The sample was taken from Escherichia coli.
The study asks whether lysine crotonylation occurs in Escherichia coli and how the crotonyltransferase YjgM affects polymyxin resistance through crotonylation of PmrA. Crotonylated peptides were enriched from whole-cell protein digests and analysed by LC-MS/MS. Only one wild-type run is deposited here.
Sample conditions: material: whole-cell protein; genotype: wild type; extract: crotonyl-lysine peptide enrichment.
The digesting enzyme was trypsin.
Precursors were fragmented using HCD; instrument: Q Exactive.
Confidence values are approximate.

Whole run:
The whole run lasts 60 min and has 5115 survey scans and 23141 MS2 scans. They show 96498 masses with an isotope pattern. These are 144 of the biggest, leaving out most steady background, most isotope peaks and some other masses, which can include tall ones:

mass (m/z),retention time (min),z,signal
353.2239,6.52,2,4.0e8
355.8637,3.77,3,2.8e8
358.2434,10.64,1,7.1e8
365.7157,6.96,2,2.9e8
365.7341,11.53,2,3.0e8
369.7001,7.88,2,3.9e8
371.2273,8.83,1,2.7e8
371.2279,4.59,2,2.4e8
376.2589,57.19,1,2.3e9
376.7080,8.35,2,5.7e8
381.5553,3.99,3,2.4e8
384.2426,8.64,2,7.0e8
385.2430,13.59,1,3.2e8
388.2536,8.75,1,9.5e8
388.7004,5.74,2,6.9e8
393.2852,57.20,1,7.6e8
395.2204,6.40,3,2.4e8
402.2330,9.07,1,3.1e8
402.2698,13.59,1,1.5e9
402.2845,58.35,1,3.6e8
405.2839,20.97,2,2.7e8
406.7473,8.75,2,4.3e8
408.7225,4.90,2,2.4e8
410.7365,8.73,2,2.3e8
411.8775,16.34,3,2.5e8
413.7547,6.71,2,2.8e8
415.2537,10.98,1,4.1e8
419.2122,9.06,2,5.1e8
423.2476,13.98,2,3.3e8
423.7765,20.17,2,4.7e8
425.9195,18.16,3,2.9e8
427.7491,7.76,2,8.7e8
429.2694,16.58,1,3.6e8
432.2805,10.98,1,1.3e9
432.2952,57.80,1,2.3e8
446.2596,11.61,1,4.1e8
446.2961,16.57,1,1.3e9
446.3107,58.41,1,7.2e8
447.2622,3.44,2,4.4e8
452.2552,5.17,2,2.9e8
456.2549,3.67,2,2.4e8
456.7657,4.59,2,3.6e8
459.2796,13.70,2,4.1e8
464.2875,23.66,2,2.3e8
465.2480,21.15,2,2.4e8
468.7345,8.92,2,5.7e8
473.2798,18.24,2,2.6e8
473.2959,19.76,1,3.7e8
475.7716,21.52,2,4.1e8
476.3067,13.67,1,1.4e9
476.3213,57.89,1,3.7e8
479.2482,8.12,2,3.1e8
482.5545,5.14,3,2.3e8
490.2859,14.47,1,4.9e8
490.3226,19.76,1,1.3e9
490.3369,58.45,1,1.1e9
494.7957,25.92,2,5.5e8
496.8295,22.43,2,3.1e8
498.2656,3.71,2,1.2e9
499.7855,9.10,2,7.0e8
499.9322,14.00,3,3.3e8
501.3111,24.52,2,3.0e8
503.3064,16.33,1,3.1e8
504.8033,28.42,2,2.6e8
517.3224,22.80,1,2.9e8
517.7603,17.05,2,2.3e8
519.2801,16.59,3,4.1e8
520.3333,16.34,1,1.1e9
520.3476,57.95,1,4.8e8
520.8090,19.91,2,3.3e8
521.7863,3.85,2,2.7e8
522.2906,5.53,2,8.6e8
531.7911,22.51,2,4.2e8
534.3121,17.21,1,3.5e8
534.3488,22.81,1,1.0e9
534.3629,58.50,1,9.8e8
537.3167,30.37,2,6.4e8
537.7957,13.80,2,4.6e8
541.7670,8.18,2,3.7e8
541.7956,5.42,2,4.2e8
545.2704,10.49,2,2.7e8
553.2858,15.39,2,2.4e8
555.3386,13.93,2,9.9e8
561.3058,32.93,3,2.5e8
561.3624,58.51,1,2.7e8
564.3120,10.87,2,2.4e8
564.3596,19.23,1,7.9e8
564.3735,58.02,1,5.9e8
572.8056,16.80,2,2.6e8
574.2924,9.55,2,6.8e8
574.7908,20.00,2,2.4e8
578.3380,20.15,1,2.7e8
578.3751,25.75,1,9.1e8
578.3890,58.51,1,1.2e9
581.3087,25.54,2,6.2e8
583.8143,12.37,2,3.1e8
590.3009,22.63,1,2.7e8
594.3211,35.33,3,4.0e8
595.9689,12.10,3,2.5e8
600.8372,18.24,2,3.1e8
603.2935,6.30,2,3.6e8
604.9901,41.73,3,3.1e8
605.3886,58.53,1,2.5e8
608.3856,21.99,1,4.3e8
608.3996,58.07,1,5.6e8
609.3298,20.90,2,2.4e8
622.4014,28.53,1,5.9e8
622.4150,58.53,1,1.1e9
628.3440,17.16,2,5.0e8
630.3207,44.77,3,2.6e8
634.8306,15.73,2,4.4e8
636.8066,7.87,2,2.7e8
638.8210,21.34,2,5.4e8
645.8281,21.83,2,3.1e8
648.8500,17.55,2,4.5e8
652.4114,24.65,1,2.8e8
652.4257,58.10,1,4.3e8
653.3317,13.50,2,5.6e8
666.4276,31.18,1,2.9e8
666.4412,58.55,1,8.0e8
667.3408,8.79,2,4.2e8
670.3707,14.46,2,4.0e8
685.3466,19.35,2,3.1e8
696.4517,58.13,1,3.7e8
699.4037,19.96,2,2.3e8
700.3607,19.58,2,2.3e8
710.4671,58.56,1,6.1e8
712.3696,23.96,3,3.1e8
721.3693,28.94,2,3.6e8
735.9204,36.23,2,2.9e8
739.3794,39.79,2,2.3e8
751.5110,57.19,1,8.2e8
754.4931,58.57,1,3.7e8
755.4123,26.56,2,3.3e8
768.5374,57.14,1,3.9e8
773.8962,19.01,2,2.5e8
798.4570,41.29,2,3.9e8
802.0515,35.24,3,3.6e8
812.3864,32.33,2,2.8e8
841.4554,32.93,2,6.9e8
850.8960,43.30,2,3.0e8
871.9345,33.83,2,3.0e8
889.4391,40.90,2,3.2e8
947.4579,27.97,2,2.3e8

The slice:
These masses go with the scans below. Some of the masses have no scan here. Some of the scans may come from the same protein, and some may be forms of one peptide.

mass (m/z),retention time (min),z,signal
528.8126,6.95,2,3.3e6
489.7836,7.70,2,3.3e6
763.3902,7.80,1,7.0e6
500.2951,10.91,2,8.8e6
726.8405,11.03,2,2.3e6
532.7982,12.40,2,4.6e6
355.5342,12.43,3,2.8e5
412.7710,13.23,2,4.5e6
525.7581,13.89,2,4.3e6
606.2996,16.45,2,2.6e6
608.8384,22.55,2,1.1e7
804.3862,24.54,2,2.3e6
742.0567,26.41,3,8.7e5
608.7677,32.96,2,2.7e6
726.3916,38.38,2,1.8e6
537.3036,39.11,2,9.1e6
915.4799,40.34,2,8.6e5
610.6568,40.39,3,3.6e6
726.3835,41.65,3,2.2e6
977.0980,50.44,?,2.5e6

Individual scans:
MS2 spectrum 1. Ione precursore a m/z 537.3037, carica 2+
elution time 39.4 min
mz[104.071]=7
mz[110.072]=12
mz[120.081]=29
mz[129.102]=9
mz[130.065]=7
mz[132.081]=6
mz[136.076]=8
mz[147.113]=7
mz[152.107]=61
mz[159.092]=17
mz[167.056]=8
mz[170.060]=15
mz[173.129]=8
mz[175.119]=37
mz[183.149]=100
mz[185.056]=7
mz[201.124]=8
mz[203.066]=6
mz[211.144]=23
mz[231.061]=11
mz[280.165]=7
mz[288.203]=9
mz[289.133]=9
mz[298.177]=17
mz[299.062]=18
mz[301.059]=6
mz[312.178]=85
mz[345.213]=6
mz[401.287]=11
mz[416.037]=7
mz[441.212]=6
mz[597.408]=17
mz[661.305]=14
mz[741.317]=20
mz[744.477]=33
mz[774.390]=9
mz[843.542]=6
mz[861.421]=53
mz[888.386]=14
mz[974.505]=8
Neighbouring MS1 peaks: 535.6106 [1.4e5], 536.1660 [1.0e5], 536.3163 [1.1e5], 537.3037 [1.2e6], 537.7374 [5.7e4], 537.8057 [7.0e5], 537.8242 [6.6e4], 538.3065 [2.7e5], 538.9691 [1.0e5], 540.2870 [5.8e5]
Proposed peptide: DDVFK(+68.03)LLR
Confidence: very high
From: Ribosomal RNA large subunit methyltransferase I (rlmI, Q8XD85)
Annotated peaks:
* 120.081 = F immonium
* 175.119 = y1
* 203.066 = a2
* 231.061 = b2
* 288.203 = y2
* 401.287 = y3
* 597.408 = y4
* 744.477 = y5
* 843.542 = y6

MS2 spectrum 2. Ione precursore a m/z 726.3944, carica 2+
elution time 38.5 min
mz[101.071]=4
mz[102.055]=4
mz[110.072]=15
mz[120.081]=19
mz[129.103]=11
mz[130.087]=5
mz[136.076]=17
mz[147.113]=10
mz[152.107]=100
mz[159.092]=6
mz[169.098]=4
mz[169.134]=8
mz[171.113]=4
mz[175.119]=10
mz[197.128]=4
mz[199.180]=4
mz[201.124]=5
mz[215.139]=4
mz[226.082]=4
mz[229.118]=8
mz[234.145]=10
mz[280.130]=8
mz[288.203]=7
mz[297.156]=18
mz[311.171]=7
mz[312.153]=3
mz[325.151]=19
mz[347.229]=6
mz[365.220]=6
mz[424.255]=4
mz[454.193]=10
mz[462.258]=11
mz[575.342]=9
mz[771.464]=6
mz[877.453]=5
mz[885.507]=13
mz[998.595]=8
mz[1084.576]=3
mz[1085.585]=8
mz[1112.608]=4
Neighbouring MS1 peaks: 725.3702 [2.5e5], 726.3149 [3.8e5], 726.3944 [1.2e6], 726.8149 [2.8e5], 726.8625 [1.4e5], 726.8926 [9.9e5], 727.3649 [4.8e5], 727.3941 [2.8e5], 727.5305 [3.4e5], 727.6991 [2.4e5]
Proposed peptide: (-17.03)-QNVELNK(+68.03)LDLSK
Confidence: very high
From: Ribosomal RNA large subunit methyltransferase I (rlmI, Q8XD85)
Annotated peaks:
* 101.071 = Q immonium
* 102.055 = E immonium
* 129.103 = y1-H2O
* 130.087 = y1-NH3
* 147.113 = y1
* 226.082 = b2
* 234.145 = y2
* 297.156 = a3
* 325.151 = b3
* 347.229 = y3
* 424.255 = internal LNK(+68.03)
* 454.193 = b4
* 462.258 = y4
* 575.342 = y5
* 771.464 = y6
* 885.507 = y7
* 998.595 = y8

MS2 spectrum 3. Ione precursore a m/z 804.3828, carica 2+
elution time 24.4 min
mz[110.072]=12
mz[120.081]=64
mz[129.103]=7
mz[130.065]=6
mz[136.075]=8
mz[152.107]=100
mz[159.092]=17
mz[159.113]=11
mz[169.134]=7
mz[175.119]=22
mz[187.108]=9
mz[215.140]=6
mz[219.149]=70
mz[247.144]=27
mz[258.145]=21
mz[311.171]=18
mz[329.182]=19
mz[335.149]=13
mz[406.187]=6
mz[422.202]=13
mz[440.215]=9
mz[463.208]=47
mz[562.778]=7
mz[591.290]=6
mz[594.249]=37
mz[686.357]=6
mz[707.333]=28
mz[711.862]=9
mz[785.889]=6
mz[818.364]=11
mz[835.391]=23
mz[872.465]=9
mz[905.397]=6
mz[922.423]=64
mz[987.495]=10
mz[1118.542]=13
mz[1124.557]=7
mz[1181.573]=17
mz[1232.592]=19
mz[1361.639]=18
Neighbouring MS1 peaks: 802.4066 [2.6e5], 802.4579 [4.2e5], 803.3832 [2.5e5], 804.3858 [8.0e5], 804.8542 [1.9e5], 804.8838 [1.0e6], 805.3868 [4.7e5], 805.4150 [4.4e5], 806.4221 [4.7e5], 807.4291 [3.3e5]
Proposed peptide: FVENK(+68.03)SQLMGAC(+57.02)R
Confidence: high
From: Ribosomal RNA large subunit methyltransferase I (rlmI, Q8XD85)
Annotated peaks:
* 120.081 = F immonium
* 175.119 = y1
* 219.149 = a2
* 247.144 = b2
* 311.171 = internal NK(+68.03)
* 329.182 = internal SQL
* 335.149 = y2
* 406.187 = y3
* 422.202 = internal ENK(+68.03)-H2O
* 440.215 = internal ENK(+68.03)
* 463.208 = y4
* 594.249 = y5
* 686.357 = b5
* 707.333 = y6
* 818.364 = y7-NH3
* 835.391 = y7
* 905.397 = y8-NH3
* 922.423 = y8
* 1118.542 = y9
* 1232.592 = y10
* 1361.639 = y11

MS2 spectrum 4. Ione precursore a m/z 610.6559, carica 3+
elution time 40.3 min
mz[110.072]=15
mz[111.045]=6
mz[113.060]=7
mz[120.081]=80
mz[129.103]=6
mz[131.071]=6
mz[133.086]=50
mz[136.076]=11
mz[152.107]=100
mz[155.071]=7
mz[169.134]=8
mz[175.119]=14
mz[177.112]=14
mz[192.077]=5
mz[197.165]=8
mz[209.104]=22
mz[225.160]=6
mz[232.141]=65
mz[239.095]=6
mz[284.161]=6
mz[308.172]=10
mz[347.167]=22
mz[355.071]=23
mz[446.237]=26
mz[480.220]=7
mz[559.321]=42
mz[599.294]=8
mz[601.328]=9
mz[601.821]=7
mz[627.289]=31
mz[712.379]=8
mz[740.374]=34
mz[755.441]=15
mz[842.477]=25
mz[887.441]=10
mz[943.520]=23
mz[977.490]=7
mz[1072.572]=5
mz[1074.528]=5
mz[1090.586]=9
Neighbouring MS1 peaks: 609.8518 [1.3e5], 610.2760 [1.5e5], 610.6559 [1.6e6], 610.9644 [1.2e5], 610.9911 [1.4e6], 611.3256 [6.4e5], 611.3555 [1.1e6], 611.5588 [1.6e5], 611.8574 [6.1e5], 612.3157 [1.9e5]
Proposed peptide: AHVGDFIFTSK(+68.03)LVDGR
Confidence: very high
From: Beta sliding clamp (dnaN, P0A990)
Annotated peaks:
* 110.072 = H immonium
* 120.081 = F immonium
* 175.119 = y1
* 209.104 = b2
* 232.141 = y2
* 284.161 = internal SK(+68.03)
* 308.172 = b3
* 347.167 = y3
* 446.237 = y4
* 480.220 = b5
* 559.321 = y5
* 599.294 = a6
* 627.289 = b6
* 712.379 = a7
* 740.374 = b7
* 755.441 = y6
* 842.477 = y7
* 887.441 = b8
* 943.520 = y8
* 1072.572 = y9-H2O
* 1090.586 = y9

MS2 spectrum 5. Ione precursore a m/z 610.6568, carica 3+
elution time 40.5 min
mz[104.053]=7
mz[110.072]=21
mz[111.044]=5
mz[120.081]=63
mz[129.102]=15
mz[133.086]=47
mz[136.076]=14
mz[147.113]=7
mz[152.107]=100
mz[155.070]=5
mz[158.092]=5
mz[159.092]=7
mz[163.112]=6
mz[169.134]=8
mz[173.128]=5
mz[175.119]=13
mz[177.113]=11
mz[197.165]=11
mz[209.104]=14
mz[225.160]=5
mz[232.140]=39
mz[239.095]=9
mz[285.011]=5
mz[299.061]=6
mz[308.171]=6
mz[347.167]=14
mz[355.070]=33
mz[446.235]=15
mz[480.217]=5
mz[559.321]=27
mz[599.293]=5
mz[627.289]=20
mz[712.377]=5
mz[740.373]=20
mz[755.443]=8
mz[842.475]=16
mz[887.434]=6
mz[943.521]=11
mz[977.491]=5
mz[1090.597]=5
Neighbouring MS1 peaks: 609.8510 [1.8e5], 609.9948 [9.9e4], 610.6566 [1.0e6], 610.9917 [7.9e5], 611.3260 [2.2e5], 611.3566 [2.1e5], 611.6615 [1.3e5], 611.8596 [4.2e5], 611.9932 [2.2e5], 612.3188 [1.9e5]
Same precursor as scan 4 and at about the same time. The peaks in common include that scan's y2, y3, y4, y5, y6, y7, y8 and y9.
Proposed peptide: AHVGDFIFTSK(+68.03)LVDGR
Confidence: very high
From: Beta sliding clamp (dnaN, P0A990)
Annotated peaks:
* 110.072 = H immonium
* 120.081 = F immonium
* 158.092 = y1-NH3
* 175.119 = y1
* 209.104 = b2
* 232.140 = y2
* 308.171 = b3
* 347.167 = y3
* 446.235 = y4
* 480.217 = b5
* 559.321 = y5
* 599.293 = a6
* 627.289 = b6
* 712.377 = a7
* 740.373 = b7
* 755.443 = y6
* 842.475 = y7
* 887.434 = b8
* 943.521 = y8
* 1090.597 = y9

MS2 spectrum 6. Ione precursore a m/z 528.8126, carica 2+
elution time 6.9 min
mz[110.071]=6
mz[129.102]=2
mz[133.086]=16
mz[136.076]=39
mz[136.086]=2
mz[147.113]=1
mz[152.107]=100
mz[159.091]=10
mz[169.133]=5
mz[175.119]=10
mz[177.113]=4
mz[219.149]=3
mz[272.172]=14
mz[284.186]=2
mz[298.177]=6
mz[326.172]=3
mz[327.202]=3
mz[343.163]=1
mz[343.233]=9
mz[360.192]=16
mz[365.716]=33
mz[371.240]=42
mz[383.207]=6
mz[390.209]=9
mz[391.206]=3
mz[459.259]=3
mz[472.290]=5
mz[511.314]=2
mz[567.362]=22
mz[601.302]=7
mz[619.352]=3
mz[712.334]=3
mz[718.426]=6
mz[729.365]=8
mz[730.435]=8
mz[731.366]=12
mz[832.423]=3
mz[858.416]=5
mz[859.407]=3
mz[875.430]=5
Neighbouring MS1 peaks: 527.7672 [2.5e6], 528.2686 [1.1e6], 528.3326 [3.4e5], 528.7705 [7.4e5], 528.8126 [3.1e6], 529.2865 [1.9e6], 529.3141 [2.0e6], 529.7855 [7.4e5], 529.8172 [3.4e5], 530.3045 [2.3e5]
Proposed peptide: unknown

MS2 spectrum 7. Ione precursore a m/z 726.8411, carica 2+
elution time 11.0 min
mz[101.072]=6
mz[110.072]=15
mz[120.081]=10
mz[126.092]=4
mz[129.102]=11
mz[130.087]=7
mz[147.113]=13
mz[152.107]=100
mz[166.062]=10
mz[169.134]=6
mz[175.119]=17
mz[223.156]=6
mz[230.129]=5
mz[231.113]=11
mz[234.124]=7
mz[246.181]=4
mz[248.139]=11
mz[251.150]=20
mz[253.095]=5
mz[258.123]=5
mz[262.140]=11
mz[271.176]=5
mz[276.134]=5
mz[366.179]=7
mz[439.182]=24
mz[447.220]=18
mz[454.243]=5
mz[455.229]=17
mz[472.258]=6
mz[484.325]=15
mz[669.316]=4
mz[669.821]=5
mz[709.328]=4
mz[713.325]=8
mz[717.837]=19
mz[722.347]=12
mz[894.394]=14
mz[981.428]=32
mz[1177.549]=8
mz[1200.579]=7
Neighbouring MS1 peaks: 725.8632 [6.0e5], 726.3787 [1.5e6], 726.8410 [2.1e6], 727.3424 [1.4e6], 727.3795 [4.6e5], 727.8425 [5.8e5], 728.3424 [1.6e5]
Proposed peptide: QFK(+68.03)SGDFQGQDK
Confidence: very high
From: Uncharacterized protein YheO (yheO, P64624)
Annotated peaks:
* 101.072 = a1
* 120.081 = F immonium
* 129.102 = y1-H2O
* 130.087 = y1-NH3
* 147.113 = y1
* 248.139 = a2
* 258.123 = b2-H2O
* 262.140 = y2
* 276.134 = b2
* 447.220 = y4
* 454.243 = b3-H2O
* 455.229 = b3-NH3
* 472.258 = b3
* 713.325 = b6-H2O
* 717.837 = p-H2O++
* 722.347 = y6
* 894.394 = y8
* 981.428 = y9
* 1177.549 = y10

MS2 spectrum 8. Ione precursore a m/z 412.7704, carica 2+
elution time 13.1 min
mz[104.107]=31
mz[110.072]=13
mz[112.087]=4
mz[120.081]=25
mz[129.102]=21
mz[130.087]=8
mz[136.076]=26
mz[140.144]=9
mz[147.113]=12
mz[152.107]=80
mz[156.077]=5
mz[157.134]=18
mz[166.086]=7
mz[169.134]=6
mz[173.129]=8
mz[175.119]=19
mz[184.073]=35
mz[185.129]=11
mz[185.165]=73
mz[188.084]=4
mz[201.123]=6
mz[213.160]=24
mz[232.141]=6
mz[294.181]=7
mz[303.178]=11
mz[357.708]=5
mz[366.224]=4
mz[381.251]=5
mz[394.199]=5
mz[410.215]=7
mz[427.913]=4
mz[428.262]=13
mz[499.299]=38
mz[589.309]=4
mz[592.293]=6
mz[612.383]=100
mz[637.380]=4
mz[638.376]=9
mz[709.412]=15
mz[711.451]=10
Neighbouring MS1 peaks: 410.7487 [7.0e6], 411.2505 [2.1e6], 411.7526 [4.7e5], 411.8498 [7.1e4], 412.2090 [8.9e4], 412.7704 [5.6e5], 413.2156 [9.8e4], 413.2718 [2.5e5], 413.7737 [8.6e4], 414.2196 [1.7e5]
Proposed peptide: LVLAK(+68.03)GR
Confidence: very high
From: Ribosomal RNA large subunit methyltransferase I (rlmI, Q8XD85)
Annotated peaks:
* 112.087 = R-NH3 immonium
* 157.134 = internal LA-CO
* 175.119 = y1
* 185.129 = internal LA
* 185.165 = a2
* 213.160 = b2
* 232.141 = y2
* 381.251 = internal LAK(+68.03)
* 428.262 = y3
* 499.299 = y4
* 612.383 = y5
* 711.451 = y6

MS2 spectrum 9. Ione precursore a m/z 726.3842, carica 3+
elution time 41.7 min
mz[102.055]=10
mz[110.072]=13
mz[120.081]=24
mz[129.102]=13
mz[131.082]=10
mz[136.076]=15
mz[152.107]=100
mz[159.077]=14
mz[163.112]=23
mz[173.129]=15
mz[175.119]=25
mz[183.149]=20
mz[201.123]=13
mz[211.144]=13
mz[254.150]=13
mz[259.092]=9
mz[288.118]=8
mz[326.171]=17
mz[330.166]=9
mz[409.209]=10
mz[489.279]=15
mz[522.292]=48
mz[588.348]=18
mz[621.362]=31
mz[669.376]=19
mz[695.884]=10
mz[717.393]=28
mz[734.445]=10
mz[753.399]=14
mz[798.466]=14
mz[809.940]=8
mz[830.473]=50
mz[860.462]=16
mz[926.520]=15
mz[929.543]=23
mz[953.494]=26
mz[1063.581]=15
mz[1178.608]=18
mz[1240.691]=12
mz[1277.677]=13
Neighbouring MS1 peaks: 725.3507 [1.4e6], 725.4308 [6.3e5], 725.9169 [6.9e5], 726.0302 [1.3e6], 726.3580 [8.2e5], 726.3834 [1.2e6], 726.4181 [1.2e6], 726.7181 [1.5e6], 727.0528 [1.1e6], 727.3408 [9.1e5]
Proposed peptide: ASLGETIDIVDHQGK(+68.03)WLAR
Confidence: very high
From: Ribosomal RNA large subunit methyltransferase I (rlmI, Q8XD85)
Annotated peaks:
* 102.055 = E immonium
* 110.072 = H immonium
* 131.082 = a2
* 159.077 = b2
* 175.119 = y1
* 254.150 = b3-H2O
* 288.118 = internal GET
* 330.166 = internal TID
* 695.884 = y11++
* 753.399 = y12++
* 798.466 = y6
* 809.940 = y13++
* 860.462 = y14++
* 926.520 = y7
* 953.494 = y16++
* 1063.581 = y8
* 1178.608 = y9
* 1277.677 = y10

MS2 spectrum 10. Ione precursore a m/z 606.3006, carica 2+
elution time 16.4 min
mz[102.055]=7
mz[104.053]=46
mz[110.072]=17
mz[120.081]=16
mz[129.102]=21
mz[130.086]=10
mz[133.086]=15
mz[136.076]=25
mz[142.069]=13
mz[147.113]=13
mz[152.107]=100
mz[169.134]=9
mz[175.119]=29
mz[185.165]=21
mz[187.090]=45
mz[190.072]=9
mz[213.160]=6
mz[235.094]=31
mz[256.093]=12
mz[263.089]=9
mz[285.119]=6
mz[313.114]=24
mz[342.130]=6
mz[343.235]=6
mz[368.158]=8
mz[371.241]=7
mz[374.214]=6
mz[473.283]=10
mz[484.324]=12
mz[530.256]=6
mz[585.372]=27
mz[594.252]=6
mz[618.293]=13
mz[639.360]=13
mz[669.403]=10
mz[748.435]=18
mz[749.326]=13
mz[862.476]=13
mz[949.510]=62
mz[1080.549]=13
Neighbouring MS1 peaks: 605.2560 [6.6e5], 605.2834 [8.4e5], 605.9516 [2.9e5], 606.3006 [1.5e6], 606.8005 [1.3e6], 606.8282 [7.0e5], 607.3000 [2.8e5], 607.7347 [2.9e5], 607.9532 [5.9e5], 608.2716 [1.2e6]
Proposed peptide: MMSNYTLK(+68.03)R
Confidence: very high
From: Uncharacterized HTH-type transcriptional regulator YciT (yciT, P76034)
Annotated peaks:
* 104.053 = M immonium
* 136.076 = Y immonium
* 175.119 = y1
* 235.094 = a2
* 263.089 = b2
* 371.241 = y2
* 484.324 = y3
* 585.372 = y4
* 748.435 = y5
* 862.476 = y6
* 949.510 = y7
* 1080.549 = y8

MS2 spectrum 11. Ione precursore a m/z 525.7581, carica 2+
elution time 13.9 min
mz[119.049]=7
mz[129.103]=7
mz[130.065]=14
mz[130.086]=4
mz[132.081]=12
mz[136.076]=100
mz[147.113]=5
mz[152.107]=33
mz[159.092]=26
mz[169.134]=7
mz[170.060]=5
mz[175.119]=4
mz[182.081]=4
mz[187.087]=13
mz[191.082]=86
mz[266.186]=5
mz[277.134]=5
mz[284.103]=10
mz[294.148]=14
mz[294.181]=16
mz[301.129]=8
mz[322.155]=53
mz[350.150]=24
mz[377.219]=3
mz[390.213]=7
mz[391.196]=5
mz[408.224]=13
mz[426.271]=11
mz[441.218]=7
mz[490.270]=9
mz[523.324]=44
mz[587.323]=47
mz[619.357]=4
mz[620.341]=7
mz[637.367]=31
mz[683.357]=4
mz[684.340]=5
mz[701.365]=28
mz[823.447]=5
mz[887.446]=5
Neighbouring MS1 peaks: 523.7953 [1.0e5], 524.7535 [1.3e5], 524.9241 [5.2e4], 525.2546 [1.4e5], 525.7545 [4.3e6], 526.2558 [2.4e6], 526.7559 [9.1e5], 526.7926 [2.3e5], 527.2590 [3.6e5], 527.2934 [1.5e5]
Proposed peptide: no peptide assigned

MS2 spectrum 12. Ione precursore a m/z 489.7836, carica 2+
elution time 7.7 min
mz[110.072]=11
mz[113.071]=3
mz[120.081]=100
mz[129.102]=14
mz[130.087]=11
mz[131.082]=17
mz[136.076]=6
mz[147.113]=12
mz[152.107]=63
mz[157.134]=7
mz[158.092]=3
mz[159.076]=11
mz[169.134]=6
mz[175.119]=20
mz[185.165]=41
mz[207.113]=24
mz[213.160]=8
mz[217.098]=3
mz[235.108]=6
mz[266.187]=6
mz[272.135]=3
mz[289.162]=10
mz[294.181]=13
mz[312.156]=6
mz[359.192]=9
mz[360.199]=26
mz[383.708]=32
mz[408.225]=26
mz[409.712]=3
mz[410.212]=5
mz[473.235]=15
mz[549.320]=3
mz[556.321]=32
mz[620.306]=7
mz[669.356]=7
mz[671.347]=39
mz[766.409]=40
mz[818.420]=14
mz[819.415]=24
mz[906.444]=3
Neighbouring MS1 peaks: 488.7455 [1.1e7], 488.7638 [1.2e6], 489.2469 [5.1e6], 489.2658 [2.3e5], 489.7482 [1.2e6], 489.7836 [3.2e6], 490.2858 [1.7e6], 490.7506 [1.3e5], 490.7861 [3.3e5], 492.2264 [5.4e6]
Proposed peptide: VLPK(+68.03)NPDK
Confidence: high
From: Beta sliding clamp (dnaN, P0A990)
Annotated peaks:
* 129.102 = y1-H2O
* 130.087 = y1-NH3
* 147.113 = y1
* 185.165 = a2
* 213.160 = b2
* 359.192 = y3
* 383.708 = y6++
* 408.225 = internal PK(+68.03)N
* 473.235 = y4
* 620.306 = internal PK(+68.03)NPD
* 669.356 = y5
* 766.409 = y6

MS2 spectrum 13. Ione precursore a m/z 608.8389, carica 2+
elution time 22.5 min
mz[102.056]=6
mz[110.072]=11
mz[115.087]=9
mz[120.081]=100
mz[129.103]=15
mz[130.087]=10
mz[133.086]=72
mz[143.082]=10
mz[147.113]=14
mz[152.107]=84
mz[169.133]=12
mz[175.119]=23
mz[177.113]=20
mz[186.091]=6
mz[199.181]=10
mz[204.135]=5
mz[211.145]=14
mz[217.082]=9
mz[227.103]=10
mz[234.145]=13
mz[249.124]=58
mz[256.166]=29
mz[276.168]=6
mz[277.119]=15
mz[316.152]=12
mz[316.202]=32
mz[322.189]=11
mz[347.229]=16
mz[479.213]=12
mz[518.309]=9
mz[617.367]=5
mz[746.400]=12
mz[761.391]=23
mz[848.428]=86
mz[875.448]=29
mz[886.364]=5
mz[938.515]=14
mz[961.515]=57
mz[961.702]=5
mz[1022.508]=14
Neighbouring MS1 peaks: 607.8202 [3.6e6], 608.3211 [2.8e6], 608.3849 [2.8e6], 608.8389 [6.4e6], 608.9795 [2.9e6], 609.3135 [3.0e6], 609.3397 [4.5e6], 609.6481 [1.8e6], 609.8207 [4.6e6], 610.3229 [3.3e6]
Proposed peptide: AAILSNEK(+68.03)FR
Confidence: very high
From: Beta sliding clamp (dnaN, P0A990)
Annotated peaks:
* 102.056 = E immonium
* 115.087 = a2
* 120.081 = F immonium
* 143.082 = b2
* 175.119 = y1
* 256.166 = b3
* 322.189 = y2
* 518.309 = y3
* 761.391 = y5
* 848.428 = y6
* 961.515 = y7

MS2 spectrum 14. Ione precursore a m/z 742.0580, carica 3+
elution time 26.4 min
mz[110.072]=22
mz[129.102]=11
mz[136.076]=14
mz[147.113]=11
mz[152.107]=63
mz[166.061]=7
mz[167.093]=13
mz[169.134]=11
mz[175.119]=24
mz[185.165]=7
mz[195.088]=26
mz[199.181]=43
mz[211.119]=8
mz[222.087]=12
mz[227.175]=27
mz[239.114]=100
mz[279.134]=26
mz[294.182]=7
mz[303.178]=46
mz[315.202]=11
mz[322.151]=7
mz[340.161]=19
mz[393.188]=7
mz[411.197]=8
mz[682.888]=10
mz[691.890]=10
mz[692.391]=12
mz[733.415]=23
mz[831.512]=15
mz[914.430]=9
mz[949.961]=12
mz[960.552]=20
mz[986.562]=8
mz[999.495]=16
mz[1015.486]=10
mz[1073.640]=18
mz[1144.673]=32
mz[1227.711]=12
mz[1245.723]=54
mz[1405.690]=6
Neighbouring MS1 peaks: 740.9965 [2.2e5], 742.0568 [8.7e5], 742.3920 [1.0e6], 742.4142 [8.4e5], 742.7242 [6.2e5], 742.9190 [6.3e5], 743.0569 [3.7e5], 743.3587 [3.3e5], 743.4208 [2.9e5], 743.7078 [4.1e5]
Proposed peptide: LLVDIQHGHK(+68.03)TGYYLDQR
Confidence: high
From: Ribosomal RNA large subunit methyltransferase I (rlmI, Q8XD85)
Annotated peaks:
* 110.072 = H immonium
* 136.076 = Y immonium
* 175.119 = y1
* 199.181 = a2
* 227.175 = b2
* 303.178 = y2
* 914.430 = y7
* 949.961 = y15++
* 999.495 = y16++
* 1015.486 = y8
* 1405.690 = y11

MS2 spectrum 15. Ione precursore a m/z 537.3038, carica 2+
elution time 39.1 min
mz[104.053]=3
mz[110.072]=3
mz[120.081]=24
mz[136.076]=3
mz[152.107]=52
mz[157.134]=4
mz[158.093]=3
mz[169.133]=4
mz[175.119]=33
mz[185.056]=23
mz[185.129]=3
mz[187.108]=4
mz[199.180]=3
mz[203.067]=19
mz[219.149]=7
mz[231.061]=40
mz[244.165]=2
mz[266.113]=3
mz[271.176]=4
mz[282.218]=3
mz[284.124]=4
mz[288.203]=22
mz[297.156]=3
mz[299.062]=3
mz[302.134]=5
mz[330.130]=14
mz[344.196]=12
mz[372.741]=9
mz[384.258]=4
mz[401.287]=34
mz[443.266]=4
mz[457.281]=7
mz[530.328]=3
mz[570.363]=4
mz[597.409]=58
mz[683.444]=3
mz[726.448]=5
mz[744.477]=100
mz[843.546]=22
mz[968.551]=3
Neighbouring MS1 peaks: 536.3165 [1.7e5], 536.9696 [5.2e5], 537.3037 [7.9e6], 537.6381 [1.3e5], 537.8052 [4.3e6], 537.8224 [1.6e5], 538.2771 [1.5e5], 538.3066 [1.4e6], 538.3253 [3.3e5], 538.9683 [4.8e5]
Same precursor as scan 1 and at about the same time. Recurring here: that scan's b2, y1, y2, y3, y4, y5 and y6.
Proposed peptide: DDVFK(+68.03)LLR
Confidence: very high
From: Ribosomal RNA large subunit methyltransferase I (rlmI, Q8XD85)
Annotated peaks:
* 120.081 = F immonium
* 158.093 = y1-NH3
* 175.119 = y1
* 203.067 = a2
* 231.061 = b2
* 271.176 = y2-NH3
* 288.203 = y2
* 302.134 = a3
* 330.130 = b3
* 344.196 = internal FK(+68.03)
* 372.741 = y5++
* 384.258 = y3-NH3
* 401.287 = y3
* 443.266 = internal VFK(+68.03)
* 457.281 = internal FK(+68.03)L
* 570.363 = internal FK(+68.03)LL
* 597.409 = y4
* 744.477 = y5
* 843.546 = y6

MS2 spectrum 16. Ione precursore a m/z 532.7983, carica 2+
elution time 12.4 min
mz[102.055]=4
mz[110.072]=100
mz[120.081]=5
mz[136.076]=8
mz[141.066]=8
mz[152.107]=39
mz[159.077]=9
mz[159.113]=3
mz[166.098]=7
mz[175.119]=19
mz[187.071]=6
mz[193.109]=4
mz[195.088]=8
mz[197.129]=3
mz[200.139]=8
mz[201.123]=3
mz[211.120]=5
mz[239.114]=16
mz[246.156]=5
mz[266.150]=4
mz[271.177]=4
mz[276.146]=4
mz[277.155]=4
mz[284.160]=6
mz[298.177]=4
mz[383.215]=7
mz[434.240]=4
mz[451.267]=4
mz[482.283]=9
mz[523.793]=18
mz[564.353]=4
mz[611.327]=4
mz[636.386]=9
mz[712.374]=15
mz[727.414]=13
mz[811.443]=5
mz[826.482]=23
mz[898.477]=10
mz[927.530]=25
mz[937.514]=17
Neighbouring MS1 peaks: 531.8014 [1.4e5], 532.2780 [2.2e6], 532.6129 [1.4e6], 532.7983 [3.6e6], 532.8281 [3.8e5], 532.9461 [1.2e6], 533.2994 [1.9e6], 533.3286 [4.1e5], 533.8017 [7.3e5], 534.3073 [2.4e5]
Proposed peptide: HTVYLYIR
Confidence: very high
From: Uncharacterized protein YheO (yheO, P64624)
Annotated peaks:
* 110.072 = H immonium
* 136.076 = Y immonium
* 175.119 = y1
* 201.123 = internal TV
* 211.120 = a2
* 239.114 = b2
* 271.177 = y2-NH3
* 277.155 = internal YL
* 434.240 = y3-NH3
* 451.267 = y3
* 523.793 = p-H2O++
* 564.353 = y4
* 727.414 = y5
* 826.482 = y6
* 927.530 = y7

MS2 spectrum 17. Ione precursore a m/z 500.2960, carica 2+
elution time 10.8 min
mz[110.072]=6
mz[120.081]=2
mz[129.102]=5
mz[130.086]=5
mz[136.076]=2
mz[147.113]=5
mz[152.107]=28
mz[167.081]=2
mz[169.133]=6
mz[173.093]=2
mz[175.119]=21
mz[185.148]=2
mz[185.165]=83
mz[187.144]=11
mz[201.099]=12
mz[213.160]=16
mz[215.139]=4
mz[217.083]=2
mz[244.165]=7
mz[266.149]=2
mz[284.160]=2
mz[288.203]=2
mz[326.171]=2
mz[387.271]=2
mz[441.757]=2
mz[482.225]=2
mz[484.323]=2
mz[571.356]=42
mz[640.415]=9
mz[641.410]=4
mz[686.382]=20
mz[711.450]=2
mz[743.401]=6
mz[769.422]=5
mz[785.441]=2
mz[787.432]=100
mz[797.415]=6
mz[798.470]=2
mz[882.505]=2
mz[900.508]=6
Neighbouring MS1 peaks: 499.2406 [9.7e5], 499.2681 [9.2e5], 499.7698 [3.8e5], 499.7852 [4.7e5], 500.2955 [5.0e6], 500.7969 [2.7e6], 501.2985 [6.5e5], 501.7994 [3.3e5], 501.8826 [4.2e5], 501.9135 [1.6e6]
Proposed peptide: VITDSK(+68.03)IR
Confidence: very high
From: Uncharacterized HTH-type transcriptional regulator YciT (yciT, P76034)
Annotated peaks:
* 175.119 = y1
* 185.165 = a2
* 187.144 = internal IT-CO
* 213.160 = b2
* 215.139 = internal IT
* 217.083 = internal TD
* 266.149 = internal SK(+68.03)-H2O
* 284.160 = internal SK(+68.03)
* 288.203 = y2
* 441.757 = y7-H2O++
* 484.323 = y3
* 571.356 = y4
* 686.382 = y5
* 769.422 = y6-H2O
* 787.432 = y6
* 882.505 = y7-H2O
* 900.508 = y7

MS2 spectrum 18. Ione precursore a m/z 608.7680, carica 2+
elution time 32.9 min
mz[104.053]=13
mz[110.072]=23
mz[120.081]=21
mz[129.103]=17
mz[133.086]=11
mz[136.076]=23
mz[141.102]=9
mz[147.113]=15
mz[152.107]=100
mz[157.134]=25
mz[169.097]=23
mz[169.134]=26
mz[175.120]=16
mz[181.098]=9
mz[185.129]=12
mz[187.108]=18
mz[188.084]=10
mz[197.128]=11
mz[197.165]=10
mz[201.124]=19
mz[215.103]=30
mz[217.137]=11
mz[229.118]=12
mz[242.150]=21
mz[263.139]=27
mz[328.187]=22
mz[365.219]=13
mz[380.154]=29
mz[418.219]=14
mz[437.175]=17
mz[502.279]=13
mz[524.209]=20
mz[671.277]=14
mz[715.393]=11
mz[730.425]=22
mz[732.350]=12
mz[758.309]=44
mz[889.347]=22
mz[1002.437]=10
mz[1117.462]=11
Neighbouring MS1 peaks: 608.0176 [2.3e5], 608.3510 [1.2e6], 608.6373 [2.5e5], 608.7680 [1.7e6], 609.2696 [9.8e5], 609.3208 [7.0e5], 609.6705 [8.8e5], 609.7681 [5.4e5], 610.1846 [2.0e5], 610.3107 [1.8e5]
Proposed peptide: no reliable match

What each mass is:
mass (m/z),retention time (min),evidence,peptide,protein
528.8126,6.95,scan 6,unassigned,-
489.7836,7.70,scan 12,VLPK(+68.03)NPDK,dnaN
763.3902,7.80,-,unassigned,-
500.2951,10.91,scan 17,VITDSK(+68.03)IR,yciT
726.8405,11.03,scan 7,QFK(+68.03)SGDFQGQDK,yheO
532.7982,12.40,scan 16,HTVYLYIR,yheO
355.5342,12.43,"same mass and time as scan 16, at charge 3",HTVYLYIR,yheO
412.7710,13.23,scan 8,LVLAK(+68.03)GR,rlmI
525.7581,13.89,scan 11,unassigned,-
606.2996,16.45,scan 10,MMSNYTLK(+68.03)R,yciT
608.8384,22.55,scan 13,AAILSNEK(+68.03)FR,dnaN
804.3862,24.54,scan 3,FVENK(+68.03)SQLMGAC(+57.02)R,rlmI
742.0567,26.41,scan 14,LLVDIQHGHK(+68.03)TGYYLDQR,rlmI
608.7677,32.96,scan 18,unassigned,-
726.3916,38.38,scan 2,(-17.03)-QNVELNK(+68.03)LDLSK,rlmI
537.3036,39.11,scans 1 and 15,DDVFK(+68.03)LLR,rlmI
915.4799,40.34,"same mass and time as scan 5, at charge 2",AHVGDFIFTSK(+68.03)LVDGR,dnaN
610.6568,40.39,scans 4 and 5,AHVGDFIFTSK(+68.03)LVDGR,dnaN
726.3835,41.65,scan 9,ASLGETIDIVDHQGK(+68.03)WLAR,rlmI
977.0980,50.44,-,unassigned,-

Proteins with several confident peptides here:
- Scans 1, 2, 3, 8, 9, 14 and 15: 6 peptides of Ribosomal RNA large subunit methyltransferase I (rlmI, Q8XD85). These scans cover residues 5-11, 34-52, 192-209, 261-272, 278-285 and 304-316 of its 396 residues.
- Scans 4, 5, 12 and 13: 3 peptides of Beta sliding clamp (dnaN, P0A990). These scans cover residues 225-240, 247-254 and 270-279 of its 366 residues.
- Scans 7 and 16: 2 peptides of Uncharacterized protein YheO (yheO, P64624). These scans cover residues 221-240 of its 240 residues.
- Scans 10 and 17: 2 peptides of Uncharacterized HTH-type transcriptional regulator YciT (yciT, P76034). These scans cover residues 66-74 and 223-230 of its 249 residues.